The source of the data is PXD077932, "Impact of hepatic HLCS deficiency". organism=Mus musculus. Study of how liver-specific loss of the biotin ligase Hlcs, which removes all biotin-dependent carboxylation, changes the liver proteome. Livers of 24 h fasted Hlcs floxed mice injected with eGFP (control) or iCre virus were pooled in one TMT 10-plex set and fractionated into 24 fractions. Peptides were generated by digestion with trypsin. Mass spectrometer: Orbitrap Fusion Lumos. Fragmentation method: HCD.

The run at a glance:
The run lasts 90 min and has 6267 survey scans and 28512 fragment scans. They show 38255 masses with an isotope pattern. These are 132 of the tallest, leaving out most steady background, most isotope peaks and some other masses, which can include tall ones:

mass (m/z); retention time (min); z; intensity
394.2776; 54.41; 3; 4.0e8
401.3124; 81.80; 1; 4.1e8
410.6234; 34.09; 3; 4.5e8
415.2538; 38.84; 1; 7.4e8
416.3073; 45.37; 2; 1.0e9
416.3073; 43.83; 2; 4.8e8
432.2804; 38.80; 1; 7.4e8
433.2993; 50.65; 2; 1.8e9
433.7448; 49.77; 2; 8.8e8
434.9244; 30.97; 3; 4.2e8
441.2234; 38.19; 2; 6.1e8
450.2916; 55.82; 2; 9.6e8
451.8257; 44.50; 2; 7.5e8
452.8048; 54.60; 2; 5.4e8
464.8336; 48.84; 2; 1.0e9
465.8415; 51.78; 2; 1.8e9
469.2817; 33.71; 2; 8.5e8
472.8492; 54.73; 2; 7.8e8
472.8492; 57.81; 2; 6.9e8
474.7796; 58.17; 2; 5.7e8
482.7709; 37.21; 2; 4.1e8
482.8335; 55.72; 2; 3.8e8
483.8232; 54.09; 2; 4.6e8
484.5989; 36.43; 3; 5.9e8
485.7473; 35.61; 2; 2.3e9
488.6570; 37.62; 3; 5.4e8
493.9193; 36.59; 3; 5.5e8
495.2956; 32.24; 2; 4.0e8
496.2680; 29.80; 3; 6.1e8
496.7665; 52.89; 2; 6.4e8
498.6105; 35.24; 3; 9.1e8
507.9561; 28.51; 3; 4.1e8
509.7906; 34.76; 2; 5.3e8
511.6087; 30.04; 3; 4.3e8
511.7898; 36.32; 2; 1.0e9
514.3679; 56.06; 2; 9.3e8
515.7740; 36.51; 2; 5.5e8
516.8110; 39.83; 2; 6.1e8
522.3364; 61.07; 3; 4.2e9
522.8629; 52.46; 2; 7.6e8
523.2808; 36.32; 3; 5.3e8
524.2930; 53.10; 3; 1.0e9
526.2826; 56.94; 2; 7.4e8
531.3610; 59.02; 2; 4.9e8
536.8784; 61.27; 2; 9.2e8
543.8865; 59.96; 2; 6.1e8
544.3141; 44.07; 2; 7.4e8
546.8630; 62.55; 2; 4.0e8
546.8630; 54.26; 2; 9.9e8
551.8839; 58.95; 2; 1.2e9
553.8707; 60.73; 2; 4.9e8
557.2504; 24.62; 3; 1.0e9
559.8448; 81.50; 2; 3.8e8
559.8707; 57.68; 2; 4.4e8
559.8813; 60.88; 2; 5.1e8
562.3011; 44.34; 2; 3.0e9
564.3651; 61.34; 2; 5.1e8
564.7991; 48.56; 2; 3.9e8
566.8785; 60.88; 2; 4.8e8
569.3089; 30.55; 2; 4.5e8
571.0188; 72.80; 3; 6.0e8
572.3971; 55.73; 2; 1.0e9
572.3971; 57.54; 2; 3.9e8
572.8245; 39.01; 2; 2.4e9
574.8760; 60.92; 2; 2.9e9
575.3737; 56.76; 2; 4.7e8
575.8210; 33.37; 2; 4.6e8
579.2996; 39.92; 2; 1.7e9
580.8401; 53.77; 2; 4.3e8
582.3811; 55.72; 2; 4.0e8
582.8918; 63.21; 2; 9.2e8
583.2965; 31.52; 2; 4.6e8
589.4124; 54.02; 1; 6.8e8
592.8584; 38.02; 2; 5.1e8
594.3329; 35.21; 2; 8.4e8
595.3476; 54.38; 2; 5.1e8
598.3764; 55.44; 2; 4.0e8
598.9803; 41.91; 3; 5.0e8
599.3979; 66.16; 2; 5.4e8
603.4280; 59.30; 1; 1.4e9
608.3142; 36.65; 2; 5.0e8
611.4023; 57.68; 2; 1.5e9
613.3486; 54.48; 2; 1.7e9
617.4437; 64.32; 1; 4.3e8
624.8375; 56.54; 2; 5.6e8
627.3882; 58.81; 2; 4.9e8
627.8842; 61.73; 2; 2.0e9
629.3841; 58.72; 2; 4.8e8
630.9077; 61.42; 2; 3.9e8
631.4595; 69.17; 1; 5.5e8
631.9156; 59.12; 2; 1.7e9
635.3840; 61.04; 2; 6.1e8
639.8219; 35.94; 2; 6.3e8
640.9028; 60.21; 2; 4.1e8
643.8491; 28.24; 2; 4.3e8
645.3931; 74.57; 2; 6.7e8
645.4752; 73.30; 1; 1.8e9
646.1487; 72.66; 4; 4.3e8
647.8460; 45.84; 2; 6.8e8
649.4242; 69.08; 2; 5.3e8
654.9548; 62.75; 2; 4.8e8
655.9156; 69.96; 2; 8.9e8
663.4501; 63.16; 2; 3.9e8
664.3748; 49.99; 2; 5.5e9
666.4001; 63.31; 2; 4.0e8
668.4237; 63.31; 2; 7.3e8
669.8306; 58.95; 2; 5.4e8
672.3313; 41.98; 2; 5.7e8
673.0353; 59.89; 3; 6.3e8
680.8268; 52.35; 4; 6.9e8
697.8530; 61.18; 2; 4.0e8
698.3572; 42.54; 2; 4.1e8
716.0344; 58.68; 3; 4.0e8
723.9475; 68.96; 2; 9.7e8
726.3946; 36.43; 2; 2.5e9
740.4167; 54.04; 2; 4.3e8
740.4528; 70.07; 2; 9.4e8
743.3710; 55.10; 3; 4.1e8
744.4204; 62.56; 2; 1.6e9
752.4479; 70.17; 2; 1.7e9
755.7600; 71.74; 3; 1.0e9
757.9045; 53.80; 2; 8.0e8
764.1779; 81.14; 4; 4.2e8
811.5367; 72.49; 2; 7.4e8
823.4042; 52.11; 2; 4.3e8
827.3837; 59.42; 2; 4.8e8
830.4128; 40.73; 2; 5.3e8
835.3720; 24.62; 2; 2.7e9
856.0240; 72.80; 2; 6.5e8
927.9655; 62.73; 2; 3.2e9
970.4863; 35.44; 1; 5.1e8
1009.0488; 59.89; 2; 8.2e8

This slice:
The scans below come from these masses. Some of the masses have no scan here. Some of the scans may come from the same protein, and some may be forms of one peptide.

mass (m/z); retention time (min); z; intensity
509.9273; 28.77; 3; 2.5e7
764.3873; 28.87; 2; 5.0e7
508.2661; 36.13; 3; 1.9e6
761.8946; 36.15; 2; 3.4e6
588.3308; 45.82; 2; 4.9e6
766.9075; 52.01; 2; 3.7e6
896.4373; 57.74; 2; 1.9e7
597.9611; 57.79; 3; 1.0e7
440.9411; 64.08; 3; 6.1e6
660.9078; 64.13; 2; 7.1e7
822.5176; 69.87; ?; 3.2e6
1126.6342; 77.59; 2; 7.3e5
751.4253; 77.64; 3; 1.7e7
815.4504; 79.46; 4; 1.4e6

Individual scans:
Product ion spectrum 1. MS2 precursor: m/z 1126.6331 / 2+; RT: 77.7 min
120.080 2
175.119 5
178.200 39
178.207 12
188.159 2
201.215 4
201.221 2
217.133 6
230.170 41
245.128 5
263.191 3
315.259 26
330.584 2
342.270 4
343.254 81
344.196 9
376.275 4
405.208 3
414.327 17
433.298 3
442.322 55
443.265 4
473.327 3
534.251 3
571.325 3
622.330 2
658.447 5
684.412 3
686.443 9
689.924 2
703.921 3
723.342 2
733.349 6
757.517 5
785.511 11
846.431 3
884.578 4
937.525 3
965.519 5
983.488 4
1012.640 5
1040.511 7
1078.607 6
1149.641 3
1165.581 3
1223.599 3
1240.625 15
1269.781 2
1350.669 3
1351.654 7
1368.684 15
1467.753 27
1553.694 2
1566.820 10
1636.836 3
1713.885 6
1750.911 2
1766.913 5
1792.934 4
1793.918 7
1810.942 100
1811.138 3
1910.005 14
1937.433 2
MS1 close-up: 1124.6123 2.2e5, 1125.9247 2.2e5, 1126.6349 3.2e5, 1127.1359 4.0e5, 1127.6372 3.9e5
Peptide: (+229.16)-LVPFVVQLSGHLAQETER (very strong)
Assignments:
120.080 2 F immonium
175.119 5 y1+
178.200 39 ?
178.207 12 ?
188.159 2 ?
201.215 4 ?
201.221 2 ?
217.133 6 PF-CO internal
230.170 41 intact tag
245.128 5 PF internal
263.191 3 ?
315.259 26 a1+
330.584 2 ?
342.270 4 ?
343.254 81 b1+
344.196 9 VPF internal
376.275 4 ?
405.208 3 y3+
414.327 17 a2+
433.298 3 ?
442.322 55 b2+
443.265 4 VPFV internal
473.327 3 ?
534.251 3 y4+
571.325 3 PFVVQ internal
622.330 2 ?
658.447 5 a4+
684.412 3 PFVVQL internal
686.443 9 b4+
689.924 2 ?
703.921 3 b11++
723.342 2 ?
733.349 6 y6+
757.517 5 a5+
785.511 11 b5+
846.431 3 y7+
884.578 4 b6+
937.525 3 ?
965.519 5 ?
983.488 4 y8+
1012.640 5 b7+
1040.511 7 y9+
1078.607 6 ?
1149.641 3 ?
1165.581 3 ?
1223.599 3 y11-NH3+
1240.625 15 y11+
1269.781 2 b10+
1350.669 3 y12-H2O+
1351.654 7 y12-NH3+
1368.684 15 y12+
1467.753 27 y13+
1553.694 2 ?
1566.820 10 y14+
1636.836 3 ?
1713.885 6 y15+
1750.911 2 ?
1766.913 5 ?
1792.934 4 y16-H2O+
1793.918 7 y16-NH3+
1810.942 100 y16+
1811.138 3 ?
1910.005 14 y17+
1937.433 2 ?

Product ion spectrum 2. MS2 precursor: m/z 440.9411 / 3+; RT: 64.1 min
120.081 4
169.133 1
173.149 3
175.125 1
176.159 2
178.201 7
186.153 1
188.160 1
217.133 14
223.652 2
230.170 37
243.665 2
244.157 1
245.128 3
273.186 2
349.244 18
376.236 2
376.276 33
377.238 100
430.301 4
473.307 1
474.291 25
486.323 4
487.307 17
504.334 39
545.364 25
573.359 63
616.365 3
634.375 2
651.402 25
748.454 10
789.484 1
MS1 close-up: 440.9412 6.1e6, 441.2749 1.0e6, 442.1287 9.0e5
Peptide: (+229.16)-FPVPFQK(+229.16) (very strong)
Assignments:
120.081 4 F immonium
169.133 1 ?
173.149 3 ?
175.125 1 ?
176.159 2 ?
178.201 7 ?
186.153 1 ?
188.160 1 ?
217.133 14 PF-CO internal
223.652 2 ?
230.170 37 intact tag
243.665 2 ?
244.157 1 y2-NH3++
245.128 3 PF internal
273.186 2 ?
349.244 18 a1+
376.236 2 ?
376.276 33 y1+
377.238 100 b1+
430.301 4 ?
473.307 1 ?
474.291 25 b2+
486.323 4 y2-H2O+
487.307 17 y2-NH3+
504.334 39 y2+
545.364 25 a3+
573.359 63 b3+
616.365 3 ?
634.375 2 y3-NH3+
651.402 25 y3+
748.454 10 y4+
789.484 1 ?

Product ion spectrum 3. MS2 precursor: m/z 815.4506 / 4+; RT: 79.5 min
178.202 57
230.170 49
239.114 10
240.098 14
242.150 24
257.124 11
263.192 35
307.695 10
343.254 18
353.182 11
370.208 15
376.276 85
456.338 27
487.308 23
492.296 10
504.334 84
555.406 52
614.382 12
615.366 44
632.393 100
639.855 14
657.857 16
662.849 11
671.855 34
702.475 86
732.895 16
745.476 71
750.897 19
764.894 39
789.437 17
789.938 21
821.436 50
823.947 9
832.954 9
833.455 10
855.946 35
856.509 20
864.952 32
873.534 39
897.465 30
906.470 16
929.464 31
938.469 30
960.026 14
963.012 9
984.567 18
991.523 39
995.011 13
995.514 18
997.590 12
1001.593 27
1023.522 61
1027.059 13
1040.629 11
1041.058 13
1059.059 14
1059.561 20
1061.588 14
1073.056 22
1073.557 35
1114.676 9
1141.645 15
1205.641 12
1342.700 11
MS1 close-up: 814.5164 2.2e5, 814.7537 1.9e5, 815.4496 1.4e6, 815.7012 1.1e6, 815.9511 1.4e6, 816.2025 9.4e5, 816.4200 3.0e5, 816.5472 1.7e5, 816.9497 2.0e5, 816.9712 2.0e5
Peptide: (+229.16)-LLVFPM(+15.99)DGSHWLSM(+15.99)LGVIQQLQQK(+229.16) (very strong)
Assignments:
178.202 57 ?
230.170 49 intact tag
239.114 10 ?
240.098 14 ?
242.150 24 IQ internal
257.124 11 QQ internal
263.192 35 ?
307.695 10 ?
343.254 18 b1+
353.182 11 ?
370.208 15 IQQ internal
376.276 85 y1+
456.338 27 b2+
487.308 23 y2-NH3+
492.296 10 ?
504.334 84 y2+
555.406 52 b3+
614.382 12 y3-H2O+
615.366 44 y3-NH3+
632.393 100 y3+
639.855 14 ?
657.857 16 ?
662.849 11 b10-H2O++
671.855 34 b10++
702.475 86 b4+
732.895 16 ?
745.476 71 y4+
750.897 19 ?
764.894 39 b11++
789.437 17 ?
789.938 21 ?
821.436 50 b12++
823.947 9 ?
832.954 9 ?
833.455 10 ?
855.946 35 b13-H2O++
856.509 20 y5-NH3+
864.952 32 b13++
873.534 39 y5+
897.465 30 ?
906.470 16 ?
929.464 31 b14-H2O++
938.469 30 b14++
960.026 14 ?
963.012 9 ?
984.567 18 y6-NH3+
991.523 39 ?
995.011 13 b15++
995.514 18 b15++ iso1
997.590 12 b7-CH4SO+
1001.593 27 y6+
1023.522 61 b16++
1027.059 13 ?
1040.629 11 ?
1041.058 13 ?
1059.059 14 ?
1059.561 20 ?
1061.588 14 b7+
1073.056 22 b17++
1073.557 35 b17++ iso1
1114.676 9 y7+
1141.645 15 b9-CH4SO+
1205.641 12 b9+
1342.700 11 b10+

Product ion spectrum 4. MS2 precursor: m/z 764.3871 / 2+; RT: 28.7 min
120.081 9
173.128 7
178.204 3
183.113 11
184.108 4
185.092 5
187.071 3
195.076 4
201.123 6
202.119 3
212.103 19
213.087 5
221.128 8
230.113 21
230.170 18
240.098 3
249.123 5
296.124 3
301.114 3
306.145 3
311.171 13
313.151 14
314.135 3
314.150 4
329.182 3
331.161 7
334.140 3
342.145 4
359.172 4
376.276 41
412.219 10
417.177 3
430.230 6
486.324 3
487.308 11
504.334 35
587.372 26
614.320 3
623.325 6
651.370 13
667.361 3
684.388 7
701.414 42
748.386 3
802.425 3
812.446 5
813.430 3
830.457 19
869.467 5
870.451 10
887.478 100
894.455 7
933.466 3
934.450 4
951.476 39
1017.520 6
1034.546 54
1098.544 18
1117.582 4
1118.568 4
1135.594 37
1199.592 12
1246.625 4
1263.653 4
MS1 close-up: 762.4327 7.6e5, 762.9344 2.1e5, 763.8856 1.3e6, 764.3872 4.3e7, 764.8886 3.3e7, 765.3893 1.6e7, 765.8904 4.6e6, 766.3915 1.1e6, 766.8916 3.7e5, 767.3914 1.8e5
Peptide: VTQTFGENM(+15.99)QK(+229.16) (very strong)
Assignments:
120.081 9 F immonium
173.128 7 a2+
178.204 3 ?
183.113 11 b2-H2O+
184.108 4 ?
185.092 5 ?
187.071 3 ?
195.076 4 ?
201.123 6 b2+
202.119 3 ?
212.103 19 ?
213.087 5 ?
221.128 8 ?
230.113 21 ?
230.170 18 intact tag
240.098 3 ?
249.123 5 ?
296.124 3 ?
301.114 3 GEN internal
306.145 3 TFG internal
311.171 13 b3-H2O+
313.151 14 TQT-H2O internal
314.135 3 ?
314.150 4 ?
329.182 3 b3+
331.161 7 TQT internal
334.140 3 FGE internal
342.145 4 ?
359.172 4 ?
376.276 41 y1+
412.219 10 b4-H2O+
417.177 3 ?
430.230 6 b4+
486.324 3 y2-H2O+
487.308 11 y2-NH3+
504.334 35 y2+
587.372 26 y3-CH4SO+
614.320 3 ?
623.325 6 ?
651.370 13 y3+
667.361 3 ?
684.388 7 ?
701.414 42 y4-CH4SO+
748.386 3 y4-NH3+
802.425 3 ?
812.446 5 ?
813.430 3 ?
830.457 19 y5-CH4SO+
869.467 5 ?
870.451 10 ?
887.478 100 y6-CH4SO+
894.455 7 y5+
933.466 3 y6-H2O+
934.450 4 y6-NH3+
951.476 39 y6+
1017.520 6 ?
1034.546 54 y7-CH4SO+
1098.544 18 y7+
1117.582 4 ?
1118.568 4 ?
1135.594 37 y8-CH4SO+
1199.592 12 y8+
1246.625 4 ?
1263.653 4 y9-CH4SO+

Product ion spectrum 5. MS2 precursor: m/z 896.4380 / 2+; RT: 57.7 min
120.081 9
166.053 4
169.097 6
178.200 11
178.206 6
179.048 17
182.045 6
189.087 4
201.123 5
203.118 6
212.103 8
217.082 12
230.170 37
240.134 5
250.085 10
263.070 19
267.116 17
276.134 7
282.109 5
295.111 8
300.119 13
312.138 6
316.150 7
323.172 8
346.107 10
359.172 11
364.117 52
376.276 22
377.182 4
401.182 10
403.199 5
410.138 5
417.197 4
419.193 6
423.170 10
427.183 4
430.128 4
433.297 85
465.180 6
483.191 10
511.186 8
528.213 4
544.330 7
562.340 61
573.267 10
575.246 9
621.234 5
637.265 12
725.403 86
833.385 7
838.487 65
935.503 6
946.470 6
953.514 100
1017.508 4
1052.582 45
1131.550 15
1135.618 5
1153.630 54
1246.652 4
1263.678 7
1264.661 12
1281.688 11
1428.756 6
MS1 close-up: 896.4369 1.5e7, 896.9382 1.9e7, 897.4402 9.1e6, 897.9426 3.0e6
Peptide: TDM(+15.99)FQTVDLYEGK(+229.16) (very strong)
Assignments:
120.081 9 F immonium
166.053 4 ?
169.097 6 ?
178.200 11 ?
178.206 6 ?
179.048 17 ?
182.045 6 ?
189.087 4 a2+
201.123 5 TV internal
203.118 6 ?
212.103 8 ?
217.082 12 b2+
230.170 37 intact tag
240.134 5 ?
250.085 10 ?
263.070 19 DM(+15.99) internal
267.116 17 M(+15.99)F-CO internal
276.134 7 FQ internal
282.109 5 ?
295.111 8 M(+15.99)F internal
300.119 13 b3-CH4SO+
312.138 6 ?
316.150 7 TVD internal
323.172 8 ?
346.107 10 b3-H2O+
359.172 11 FQT-H2O internal
364.117 52 b3+
376.276 22 y1+
377.182 4 FQT internal
401.182 10 ?
403.199 5 ?
410.138 5 DM(+15.99)F internal
417.197 4 ?
419.193 6 ?
423.170 10 M(+15.99)FQ internal
427.183 4 ?
430.128 4 ?
433.297 85 y2+
465.180 6 ?
483.191 10 a4+
511.186 8 b4+
528.213 4 ?
544.330 7 y3-H2O+
562.340 61 y3+
573.267 10 ?
575.246 9 b5-CH4SO+
621.234 5 b5-H2O+
637.265 12 ?
725.403 86 y4+
833.385 7 ?
838.487 65 y5+
935.503 6 y6-H2O+
946.470 6 ?
953.514 100 y6+
1017.508 4 ?
1052.582 45 y7+
1131.550 15 ?
1135.618 5 y8-H2O+
1153.630 54 y8+
1246.652 4 ?
1263.678 7 y9-H2O+
1264.661 12 y9-NH3+
1281.688 11 y9+
1428.756 6 y10+

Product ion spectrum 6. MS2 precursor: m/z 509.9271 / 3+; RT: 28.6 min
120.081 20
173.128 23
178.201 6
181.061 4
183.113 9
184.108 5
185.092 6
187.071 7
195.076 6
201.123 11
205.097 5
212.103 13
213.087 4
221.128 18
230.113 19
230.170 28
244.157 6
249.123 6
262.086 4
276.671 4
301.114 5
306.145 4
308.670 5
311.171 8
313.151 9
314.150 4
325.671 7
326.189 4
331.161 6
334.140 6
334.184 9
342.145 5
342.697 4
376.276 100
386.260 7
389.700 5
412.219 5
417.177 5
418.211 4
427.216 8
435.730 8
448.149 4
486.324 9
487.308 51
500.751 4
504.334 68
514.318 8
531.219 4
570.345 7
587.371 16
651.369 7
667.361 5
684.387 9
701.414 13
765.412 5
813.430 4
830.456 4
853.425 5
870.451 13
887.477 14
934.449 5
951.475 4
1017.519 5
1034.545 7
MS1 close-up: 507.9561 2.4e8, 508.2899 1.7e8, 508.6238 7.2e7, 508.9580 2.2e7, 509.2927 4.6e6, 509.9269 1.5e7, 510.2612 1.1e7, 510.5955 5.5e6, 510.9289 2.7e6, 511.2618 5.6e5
The same neutral mass as scan 4, in a different charge state and at about the same time. Recurring here: scan 4's b2+, y1+, y2+, y3+ and y6+.
Peptide: VTQTFGENM(+15.99)QK(+229.16) (very strong)
Assignments:
120.081 20 F immonium
173.128 23 a2+
178.201 6 ?
181.061 4 ?
183.113 9 b2-H2O+
184.108 5 ?
185.092 6 ?
187.071 7 GE internal
195.076 6 ?
201.123 11 b2+
205.097 5 FG internal
212.103 13 TQ-H2O internal
213.087 4 ?
221.128 18 TF-CO internal
230.113 19 TQ internal
230.170 28 intact tag
244.157 6 y2-NH3++
249.123 6 TF internal
262.086 4 NM(+15.99) internal
276.671 4 ?
301.114 5 GEN internal
306.145 4 TFG internal
308.670 5 ?
311.171 8 b3-H2O+
313.151 9 TQT-H2O internal
314.150 4 ?
325.671 7 ?
326.189 4 y3++
331.161 6 TQT internal
334.140 6 FGE internal
334.184 9 ?
342.145 5 ?
342.697 4 ?
376.276 100 y1+
386.260 7 ?
389.700 5 ?
412.219 5 b4-H2O+
417.177 5 ?
418.211 4 ?
427.216 8 ?
435.730 8 ?
448.149 4 GENM(+15.99) internal
486.324 9 y2-H2O+
487.308 51 y2-NH3+
500.751 4 ?
504.334 68 y2+
514.318 8 ?
531.219 4 ?
570.345 7 ?
587.371 16 y3-CH4SO+
651.369 7 y3+
667.361 5 ?
684.387 9 ?
701.414 13 y4-CH4SO+
765.412 5 y4+
813.430 4 ?
830.456 4 y5-CH4SO+
853.425 5 ?
870.451 13 ?
887.477 14 y6-CH4SO+
934.449 5 y6-NH3+
951.475 4 y6+
1017.519 5 ?
1034.545 7 y7-CH4SO+

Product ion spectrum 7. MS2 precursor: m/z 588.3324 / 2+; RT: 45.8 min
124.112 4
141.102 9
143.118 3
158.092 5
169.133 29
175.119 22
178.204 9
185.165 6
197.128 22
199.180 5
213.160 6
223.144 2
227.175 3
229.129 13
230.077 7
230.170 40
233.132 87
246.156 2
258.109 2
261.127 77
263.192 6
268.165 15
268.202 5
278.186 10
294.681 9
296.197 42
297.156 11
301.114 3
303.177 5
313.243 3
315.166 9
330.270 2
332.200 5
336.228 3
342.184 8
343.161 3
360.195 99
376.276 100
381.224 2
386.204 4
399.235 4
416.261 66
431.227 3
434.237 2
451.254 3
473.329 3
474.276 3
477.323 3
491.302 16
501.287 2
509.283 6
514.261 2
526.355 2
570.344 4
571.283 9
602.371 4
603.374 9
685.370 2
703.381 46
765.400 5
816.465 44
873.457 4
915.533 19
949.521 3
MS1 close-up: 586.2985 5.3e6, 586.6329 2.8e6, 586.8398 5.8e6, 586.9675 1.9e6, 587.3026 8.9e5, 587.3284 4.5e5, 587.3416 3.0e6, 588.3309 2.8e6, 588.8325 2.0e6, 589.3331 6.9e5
Peptide: M(+15.99)LVIDPDK(+229.16) (very strong)
Assignments:
124.112 4 ?
141.102 9 ?
143.118 3 ?
158.092 5 ?
169.133 29 ?
175.119 22 ?
178.204 9 ?
185.165 6 LV-CO internal
197.128 22 b2-CH4SO+
199.180 5 ?
213.160 6 LV internal
223.144 2 ?
227.175 3 ?
229.129 13 ?
230.077 7 ?
230.170 40 intact tag
233.132 87 a2+
246.156 2 ?
258.109 2 ?
261.127 77 b2+
263.192 6 ?
268.165 15 ?
268.202 5 ?
278.186 10 ?
294.681 9 ?
296.197 42 b3-CH4SO+
297.156 11 ?
301.114 3 ?
303.177 5 ?
313.243 3 ?
315.166 9 ?
330.270 2 ?
332.200 5 a3+
336.228 3 ?
342.184 8 b3-H2O+
343.161 3 ?
360.195 99 b3+
376.276 100 y1+
381.224 2 ?
386.204 4 ?
399.235 4 ?
416.261 66 ?
431.227 3 ?
434.237 2 ?
451.254 3 ?
473.329 3 ?
474.276 3 y2-NH3+
477.323 3 ?
491.302 16 y2+
501.287 2 ?
509.283 6 ?
514.261 2 ?
526.355 2 ?
570.344 4 y3-H2O+
571.283 9 ?
602.371 4 ?
603.374 9 ?
685.370 2 y4-H2O+
703.381 46 y4+
765.400 5 ?
816.465 44 y5+
873.457 4 ?
915.533 19 y6+
949.521 3 ?

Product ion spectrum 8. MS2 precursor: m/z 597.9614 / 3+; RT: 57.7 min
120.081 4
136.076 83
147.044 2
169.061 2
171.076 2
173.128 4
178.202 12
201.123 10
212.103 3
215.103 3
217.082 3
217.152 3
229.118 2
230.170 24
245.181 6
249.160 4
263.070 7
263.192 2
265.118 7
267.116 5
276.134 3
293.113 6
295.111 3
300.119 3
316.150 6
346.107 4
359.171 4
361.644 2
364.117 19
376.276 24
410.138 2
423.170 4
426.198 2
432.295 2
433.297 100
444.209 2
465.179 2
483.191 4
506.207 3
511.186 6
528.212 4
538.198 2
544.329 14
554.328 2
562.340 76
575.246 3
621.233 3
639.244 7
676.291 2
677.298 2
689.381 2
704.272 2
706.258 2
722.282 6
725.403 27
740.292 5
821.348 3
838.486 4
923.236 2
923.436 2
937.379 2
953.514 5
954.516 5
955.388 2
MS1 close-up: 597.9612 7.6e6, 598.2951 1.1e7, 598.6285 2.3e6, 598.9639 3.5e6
The same neutral mass as scan 5, in a different charge state and at about the same time. Recurring here: that scan's b3+, b4+, y1+, y2+, y3+, y4+, y5+ and y6+.
Peptide: TDM(+15.99)FQTVDLYEGK(+229.16) (very strong)
Assignments:
120.081 4 F immonium
136.076 83 Y immonium
147.044 2 ?
169.061 2 ?
171.076 2 ?
173.128 4 TV-CO internal
178.202 12 ?
201.123 10 TV internal
212.103 3 ?
215.103 3 VD internal
217.082 3 b2+
217.152 3 y2++
229.118 2 DL internal
230.170 24 intact tag
245.181 6 ?
249.160 4 ?
263.070 7 DM(+15.99) internal
263.192 2 ?
265.118 7 YE-CO internal
267.116 5 M(+15.99)F-CO internal
276.134 3 FQ internal
293.113 6 YE internal
295.111 3 M(+15.99)F internal
300.119 3 b3-CH4SO+
316.150 6 TVD internal
346.107 4 b3-H2O+
359.171 4 ?
361.644 2 ?
364.117 19 b3+
376.276 24 y1+
410.138 2 DM(+15.99)F internal
423.170 4 M(+15.99)FQ internal
426.198 2 ?
432.295 2 ?
433.297 100 y2+
444.209 2 QTVD internal
465.179 2 ?
483.191 4 a4+
506.207 3 ?
511.186 6 b4+
528.212 4 ?
538.198 2 DM(+15.99)FQ internal
544.329 14 y3-H2O+
554.328 2 ?
562.340 76 y3+
575.246 3 b5-CH4SO+
621.233 3 b5-H2O+
639.244 7 b5+
676.291 2 b6-CH4SO+
677.298 2 ?
689.381 2 ?
704.272 2 ?
706.258 2 ?
722.282 6 b6-H2O+
725.403 27 y4+
740.292 5 b6+
821.348 3 b7-H2O+
838.486 4 y5+
923.236 2 ?
923.436 2 ?
937.379 2 ?
953.514 5 y6+
954.516 5 y6+ iso1
955.388 2 ?

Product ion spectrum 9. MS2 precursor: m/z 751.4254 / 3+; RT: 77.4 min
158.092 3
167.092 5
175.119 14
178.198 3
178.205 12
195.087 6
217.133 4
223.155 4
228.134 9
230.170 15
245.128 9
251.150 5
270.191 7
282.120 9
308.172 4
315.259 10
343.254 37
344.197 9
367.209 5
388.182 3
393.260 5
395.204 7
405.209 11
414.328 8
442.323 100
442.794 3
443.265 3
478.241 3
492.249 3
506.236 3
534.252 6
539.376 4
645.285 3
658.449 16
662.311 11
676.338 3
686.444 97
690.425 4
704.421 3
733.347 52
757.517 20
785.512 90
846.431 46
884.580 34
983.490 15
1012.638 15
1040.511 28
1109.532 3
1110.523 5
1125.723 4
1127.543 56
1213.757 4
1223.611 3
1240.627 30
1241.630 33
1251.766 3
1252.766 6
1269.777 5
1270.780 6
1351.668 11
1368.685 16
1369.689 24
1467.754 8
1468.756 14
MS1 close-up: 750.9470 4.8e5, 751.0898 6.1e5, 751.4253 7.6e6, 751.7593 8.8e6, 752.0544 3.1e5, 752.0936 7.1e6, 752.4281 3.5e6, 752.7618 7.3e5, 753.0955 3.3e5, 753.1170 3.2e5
The same neutral mass as scan 1, in a different charge state and at about the same time. The peaks in common include scan 1's y4+, y6+, y7+, y8+, y9+, y11+, y12+ and y13+.
Peptide: (+229.16)-LVPFVVQLSGHLAQETER (very strong)
Assignments:
158.092 3 y1-NH3+
167.092 5 GH-CO internal
175.119 14 y1+
178.198 3 ?
178.205 12 ?
195.087 6 GH internal
217.133 4 PF-CO internal
223.155 4 HL-CO internal
228.134 9 VQ internal
230.170 15 intact tag
245.128 9 PF internal
251.150 5 HL internal
270.191 7 ?
282.120 9 SGH internal
308.172 4 GHL internal
315.259 10 a1+
343.254 37 b1+
344.197 9 VPF internal
367.209 5 ?
388.182 3 y3-NH3+
393.260 5 ?
395.204 7 LSGH internal
405.209 11 y3+
414.328 8 a2+
442.323 100 b2+
442.794 3 ?
443.265 3 VPFV internal
478.241 3 ?
492.249 3 y8++
506.236 3 ?
534.252 6 y4+
539.376 4 b3+
645.285 3 y5-NH3+
658.449 16 a4+
662.311 11 y5+
676.338 3 y12-NH3++
686.444 97 b4+
690.425 4 ?
704.421 3 ?
733.347 52 y6+
757.517 20 a5+
785.512 90 b5+
846.431 46 y7+
884.580 34 b6+
983.490 15 y8+
1012.638 15 b7+
1040.511 28 y9+
1109.532 3 y10-H2O+
1110.523 5 y10-NH3+
1125.723 4 b8+
1127.543 56 y10+
1213.757 4 ?
1223.611 3 y11-NH3+
1240.627 30 y11+
1241.630 33 y11+ iso1
1251.766 3 b10-H2O+
1252.766 6 ?
1269.777 5 b10+
1270.780 6 b10+ iso1
1351.668 11 y12-NH3+
1368.685 16 y12+
1369.689 24 y12+ iso1
1467.754 8 y13+
1468.756 14 y13+ iso1

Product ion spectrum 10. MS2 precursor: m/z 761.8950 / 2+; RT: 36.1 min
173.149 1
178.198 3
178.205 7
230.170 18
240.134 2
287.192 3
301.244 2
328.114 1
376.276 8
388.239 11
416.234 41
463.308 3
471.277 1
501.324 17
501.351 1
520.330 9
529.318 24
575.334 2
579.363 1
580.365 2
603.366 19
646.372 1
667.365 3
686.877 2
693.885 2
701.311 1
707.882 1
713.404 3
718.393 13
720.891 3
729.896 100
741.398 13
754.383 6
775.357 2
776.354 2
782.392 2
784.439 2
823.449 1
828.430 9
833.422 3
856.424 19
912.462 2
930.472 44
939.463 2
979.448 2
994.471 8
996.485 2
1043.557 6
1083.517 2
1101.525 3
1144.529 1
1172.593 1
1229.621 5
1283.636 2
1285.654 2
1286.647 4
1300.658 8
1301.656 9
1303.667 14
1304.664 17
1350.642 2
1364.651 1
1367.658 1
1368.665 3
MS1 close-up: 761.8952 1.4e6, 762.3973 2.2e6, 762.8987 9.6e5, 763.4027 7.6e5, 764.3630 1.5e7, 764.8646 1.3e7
Peptide: (+229.16)-GEIPDDM(+15.99)GSK(+229.16) (very strong)
Assignments:
173.149 1 ?
178.198 3 ?
178.205 7 ?
230.170 18 intact tag
240.134 2 ?
287.192 3 b1+
301.244 2 ?
328.114 1 PDD internal
376.276 8 y1+
388.239 11 a2+
416.234 41 b2+
463.308 3 y2+
471.277 1 ?
501.324 17 a3+
501.351 1 ?
520.330 9 y3+
529.318 24 b3+
575.334 2 ?
579.363 1 ?
580.365 2 ?
603.366 19 y4-CH4SO+
646.372 1 ?
667.365 3 y4+
686.877 2 ?
693.885 2 ?
701.311 1 ?
707.882 1 ?
713.404 3 a5+
718.393 13 y5-CH4SO+
720.891 3 ?
729.896 100 parent-CH4SO++
741.398 13 b5+
754.383 6 ?
775.357 2 ?
776.354 2 ?
782.392 2 y5+
784.439 2 ?
823.449 1 ?
828.430 9 a6+
833.422 3 y6-CH4SO+
856.424 19 b6+
912.462 2 ?
930.472 44 y7-CH4SO+
939.463 2 b7-CH4SO+
979.448 2 ?
994.471 8 y7+
996.485 2 b8-CH4SO+
1043.557 6 y8-CH4SO+
1083.517 2 b9-CH4SO+
1101.525 3 ?
1144.529 1 ?
1172.593 1 y9-CH4SO+
1229.621 5 ?
1283.636 2 ?
1285.654 2 ?
1286.647 4 ?
1300.658 8 ?
1301.656 9 ?
1303.667 14 ?
1304.664 17 ?
1350.642 2 ?
1364.651 1 ?
1367.658 1 ?
1368.665 3 ?

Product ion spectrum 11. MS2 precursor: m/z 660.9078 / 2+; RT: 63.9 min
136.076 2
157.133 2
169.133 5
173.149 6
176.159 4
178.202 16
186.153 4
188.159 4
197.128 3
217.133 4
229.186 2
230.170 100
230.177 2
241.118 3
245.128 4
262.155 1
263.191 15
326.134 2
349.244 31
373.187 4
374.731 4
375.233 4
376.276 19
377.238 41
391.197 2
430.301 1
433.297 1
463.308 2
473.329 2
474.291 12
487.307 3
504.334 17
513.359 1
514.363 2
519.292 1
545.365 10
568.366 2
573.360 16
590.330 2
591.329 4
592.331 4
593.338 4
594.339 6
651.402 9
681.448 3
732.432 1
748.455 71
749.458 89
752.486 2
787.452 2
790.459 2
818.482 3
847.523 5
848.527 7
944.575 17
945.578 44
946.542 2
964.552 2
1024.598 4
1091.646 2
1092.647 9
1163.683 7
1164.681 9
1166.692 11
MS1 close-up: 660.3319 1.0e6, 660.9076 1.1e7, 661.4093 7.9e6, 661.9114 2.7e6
Same neutral mass as scan 2, in a different charge state and at about the same time. Shared peaks include that scan's b1+, b2+, b3+, y1+, y2+, y3+ and y4+.
Peptide: (+229.16)-FPVPFQK(+229.16) (very strong)
Assignments:
136.076 2 ?
157.133 2 ?
169.133 5 ?
173.149 6 ?
176.159 4 ?
178.202 16 ?
186.153 4 ?
188.159 4 ?
197.128 3 ?
217.133 4 ?
229.186 2 ?
230.170 100 intact tag
230.177 2 ?
241.118 3 ?
245.128 4 ?
262.155 1 ?
263.191 15 ?
326.134 2 ?
349.244 31 a1+
373.187 4 PFQ internal
374.731 4 y4++
375.233 4 ?
376.276 19 y1+
377.238 41 b1+
391.197 2 ?
430.301 1 ?
433.297 1 ?
463.308 2 ?
473.329 2 ?
474.291 12 b2+
487.307 3 y2-NH3+
504.334 17 y2+
513.359 1 ?
514.363 2 ?
519.292 1 ?
545.365 10 a3+
568.366 2 ?
573.360 16 b3+
590.330 2 ?
591.329 4 ?
592.331 4 ?
593.338 4 ?
594.339 6 ?
651.402 9 y3+
681.448 3 ?
732.432 1 ?
748.455 71 y4+
749.458 89 ?
752.486 2 ?
787.452 2 ?
790.459 2 ?
818.482 3 ?
847.523 5 y5+
848.527 7 ?
944.575 17 y6+
945.578 44 ?
946.542 2 ?
964.552 2 ?
1024.598 4 ?
1091.646 2 ?
1092.647 9 ?
1163.683 7 ?
1164.681 9 ?
1166.692 11 ?

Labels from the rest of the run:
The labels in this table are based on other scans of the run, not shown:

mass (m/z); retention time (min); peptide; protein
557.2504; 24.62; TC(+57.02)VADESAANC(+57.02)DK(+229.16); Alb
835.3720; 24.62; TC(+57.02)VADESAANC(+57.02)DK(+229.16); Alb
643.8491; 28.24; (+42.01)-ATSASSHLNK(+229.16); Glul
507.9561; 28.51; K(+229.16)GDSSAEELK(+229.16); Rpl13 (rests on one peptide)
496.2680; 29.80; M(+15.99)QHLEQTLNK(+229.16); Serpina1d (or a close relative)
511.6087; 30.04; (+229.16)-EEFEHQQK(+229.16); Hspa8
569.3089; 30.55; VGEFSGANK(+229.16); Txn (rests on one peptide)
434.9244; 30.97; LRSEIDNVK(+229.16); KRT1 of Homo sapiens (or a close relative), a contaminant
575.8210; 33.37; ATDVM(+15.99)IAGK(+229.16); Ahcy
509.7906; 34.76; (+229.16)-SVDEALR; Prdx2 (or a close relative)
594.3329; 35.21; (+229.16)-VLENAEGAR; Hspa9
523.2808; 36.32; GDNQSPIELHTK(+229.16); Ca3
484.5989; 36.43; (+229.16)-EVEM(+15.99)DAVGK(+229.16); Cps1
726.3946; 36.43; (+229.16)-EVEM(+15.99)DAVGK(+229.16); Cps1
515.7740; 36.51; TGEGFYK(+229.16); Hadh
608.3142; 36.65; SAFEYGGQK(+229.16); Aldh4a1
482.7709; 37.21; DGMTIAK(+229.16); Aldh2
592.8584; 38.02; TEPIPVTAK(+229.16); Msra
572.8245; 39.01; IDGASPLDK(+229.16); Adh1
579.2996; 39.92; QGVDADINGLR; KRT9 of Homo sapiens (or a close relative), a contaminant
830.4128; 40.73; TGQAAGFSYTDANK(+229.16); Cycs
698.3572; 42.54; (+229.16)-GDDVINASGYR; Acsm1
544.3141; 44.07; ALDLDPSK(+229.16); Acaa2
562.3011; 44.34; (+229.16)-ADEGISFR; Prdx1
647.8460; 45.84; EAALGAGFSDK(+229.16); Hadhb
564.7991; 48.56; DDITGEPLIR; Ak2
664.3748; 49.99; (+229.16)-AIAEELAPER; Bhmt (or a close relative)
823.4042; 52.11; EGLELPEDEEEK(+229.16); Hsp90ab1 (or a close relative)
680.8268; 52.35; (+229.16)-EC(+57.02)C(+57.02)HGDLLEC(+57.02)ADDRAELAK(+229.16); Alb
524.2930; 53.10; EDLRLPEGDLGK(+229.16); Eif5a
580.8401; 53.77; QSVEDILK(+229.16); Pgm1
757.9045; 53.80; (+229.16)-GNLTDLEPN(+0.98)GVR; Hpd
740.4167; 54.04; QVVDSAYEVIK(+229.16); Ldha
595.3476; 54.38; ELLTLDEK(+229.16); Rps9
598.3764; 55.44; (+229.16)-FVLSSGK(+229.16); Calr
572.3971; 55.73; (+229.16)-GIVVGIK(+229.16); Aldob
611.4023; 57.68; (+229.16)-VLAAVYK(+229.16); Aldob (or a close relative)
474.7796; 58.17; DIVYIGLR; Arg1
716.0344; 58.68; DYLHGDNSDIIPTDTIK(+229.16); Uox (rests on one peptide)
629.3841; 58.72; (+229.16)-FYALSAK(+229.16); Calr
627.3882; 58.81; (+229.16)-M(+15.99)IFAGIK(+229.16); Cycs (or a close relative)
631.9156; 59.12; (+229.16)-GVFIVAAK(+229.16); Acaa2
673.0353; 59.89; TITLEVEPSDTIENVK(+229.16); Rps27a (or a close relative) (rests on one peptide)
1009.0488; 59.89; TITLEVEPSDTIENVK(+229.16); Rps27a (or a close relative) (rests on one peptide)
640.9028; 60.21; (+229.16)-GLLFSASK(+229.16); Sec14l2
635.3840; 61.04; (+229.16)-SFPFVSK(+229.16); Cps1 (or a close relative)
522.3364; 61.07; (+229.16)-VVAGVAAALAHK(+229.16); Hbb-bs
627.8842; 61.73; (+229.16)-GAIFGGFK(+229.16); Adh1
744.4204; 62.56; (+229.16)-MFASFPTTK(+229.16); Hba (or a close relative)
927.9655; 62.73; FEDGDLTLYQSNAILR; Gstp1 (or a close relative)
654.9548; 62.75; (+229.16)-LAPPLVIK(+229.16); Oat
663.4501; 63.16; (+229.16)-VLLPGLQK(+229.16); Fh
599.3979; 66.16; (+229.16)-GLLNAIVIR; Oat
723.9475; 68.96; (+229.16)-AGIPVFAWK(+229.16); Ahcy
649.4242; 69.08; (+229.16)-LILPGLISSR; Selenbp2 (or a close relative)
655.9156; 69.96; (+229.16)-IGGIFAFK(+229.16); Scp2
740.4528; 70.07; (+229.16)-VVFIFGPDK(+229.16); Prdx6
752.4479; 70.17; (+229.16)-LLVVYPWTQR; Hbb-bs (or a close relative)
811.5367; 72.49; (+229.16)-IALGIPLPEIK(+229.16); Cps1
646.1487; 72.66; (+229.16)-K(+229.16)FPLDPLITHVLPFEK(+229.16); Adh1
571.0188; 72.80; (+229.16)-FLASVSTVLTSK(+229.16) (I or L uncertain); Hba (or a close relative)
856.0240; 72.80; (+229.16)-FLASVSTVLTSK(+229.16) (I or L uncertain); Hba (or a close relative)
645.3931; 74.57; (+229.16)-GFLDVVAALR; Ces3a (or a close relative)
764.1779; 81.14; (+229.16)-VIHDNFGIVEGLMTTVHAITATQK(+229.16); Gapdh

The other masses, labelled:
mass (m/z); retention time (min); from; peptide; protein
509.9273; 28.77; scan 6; VTQTFGENM(+15.99)QK(+229.16); Apoa4
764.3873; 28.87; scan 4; VTQTFGENM(+15.99)QK(+229.16); Apoa4
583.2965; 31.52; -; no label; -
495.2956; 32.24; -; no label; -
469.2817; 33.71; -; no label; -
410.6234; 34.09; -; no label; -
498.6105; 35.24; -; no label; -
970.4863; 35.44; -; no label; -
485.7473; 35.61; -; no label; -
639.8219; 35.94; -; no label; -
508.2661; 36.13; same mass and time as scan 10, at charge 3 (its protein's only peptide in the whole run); (+229.16)-GEIPDDM(+15.99)GSK(+229.16); Dlg1 (rests on one peptide)
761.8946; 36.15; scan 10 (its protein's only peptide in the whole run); (+229.16)-GEIPDDM(+15.99)GSK(+229.16); Dlg1 (rests on one peptide)
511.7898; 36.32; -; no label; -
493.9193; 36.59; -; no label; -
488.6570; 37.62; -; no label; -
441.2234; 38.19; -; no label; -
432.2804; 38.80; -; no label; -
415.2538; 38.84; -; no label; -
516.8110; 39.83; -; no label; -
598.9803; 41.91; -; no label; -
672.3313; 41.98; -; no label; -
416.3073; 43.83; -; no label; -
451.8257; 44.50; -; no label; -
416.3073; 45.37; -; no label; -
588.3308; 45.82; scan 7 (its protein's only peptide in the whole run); M(+15.99)LVIDPDK(+229.16); Mapk9 (rests on one peptide)
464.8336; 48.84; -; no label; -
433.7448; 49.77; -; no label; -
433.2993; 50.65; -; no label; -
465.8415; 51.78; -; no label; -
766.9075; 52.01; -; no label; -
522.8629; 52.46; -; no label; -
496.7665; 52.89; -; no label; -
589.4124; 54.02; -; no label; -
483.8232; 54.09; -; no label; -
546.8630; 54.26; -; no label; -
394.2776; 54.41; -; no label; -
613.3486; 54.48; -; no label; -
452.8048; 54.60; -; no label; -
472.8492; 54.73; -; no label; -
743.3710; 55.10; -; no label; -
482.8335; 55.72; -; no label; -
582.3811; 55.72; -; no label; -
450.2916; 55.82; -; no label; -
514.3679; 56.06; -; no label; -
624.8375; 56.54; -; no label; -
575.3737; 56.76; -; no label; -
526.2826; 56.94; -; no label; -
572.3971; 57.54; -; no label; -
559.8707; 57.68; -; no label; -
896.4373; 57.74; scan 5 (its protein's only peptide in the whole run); TDM(+15.99)FQTVDLYEGK(+229.16); Tagln (rests on one peptide)
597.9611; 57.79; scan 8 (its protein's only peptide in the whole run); TDM(+15.99)FQTVDLYEGK(+229.16); Tagln (rests on one peptide)
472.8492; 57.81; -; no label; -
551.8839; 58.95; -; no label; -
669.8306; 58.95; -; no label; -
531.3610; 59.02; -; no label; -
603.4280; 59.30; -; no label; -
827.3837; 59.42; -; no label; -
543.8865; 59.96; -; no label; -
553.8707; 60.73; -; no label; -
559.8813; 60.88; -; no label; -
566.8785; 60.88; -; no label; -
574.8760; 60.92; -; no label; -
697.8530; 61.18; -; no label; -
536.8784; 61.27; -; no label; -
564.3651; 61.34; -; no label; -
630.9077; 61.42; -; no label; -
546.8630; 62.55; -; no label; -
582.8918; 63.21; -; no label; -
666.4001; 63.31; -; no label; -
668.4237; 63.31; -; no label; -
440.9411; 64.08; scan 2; (+229.16)-FPVPFQK(+229.16); Ugt1a1
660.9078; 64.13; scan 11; (+229.16)-FPVPFQK(+229.16); Ugt1a1
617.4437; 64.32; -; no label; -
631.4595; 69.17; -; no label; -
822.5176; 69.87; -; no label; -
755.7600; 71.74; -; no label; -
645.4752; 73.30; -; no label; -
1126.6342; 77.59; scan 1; (+229.16)-LVPFVVQLSGHLAQETER; Apoa4
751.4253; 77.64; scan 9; (+229.16)-LVPFVVQLSGHLAQETER; Apoa4
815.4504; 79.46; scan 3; (+229.16)-LLVFPM(+15.99)DGSHWLSM(+15.99)LGVIQQLQQK(+229.16); Ugt1a1
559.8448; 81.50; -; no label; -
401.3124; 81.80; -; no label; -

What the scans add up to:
- Scans 1, 4, 6 and 9: 2 peptides of Apolipoprotein A-IV (Apoa4, P06728). These scans cover residues 80-97 and 120-130 of its 395 residues.
- Scans 2, 3 and 11: 2 peptides of UDP-glucuronosyltransferase 1A1 (Ugt1a1, Q63886). These scans cover residues 32-55 and 81-87 of its 535 residues.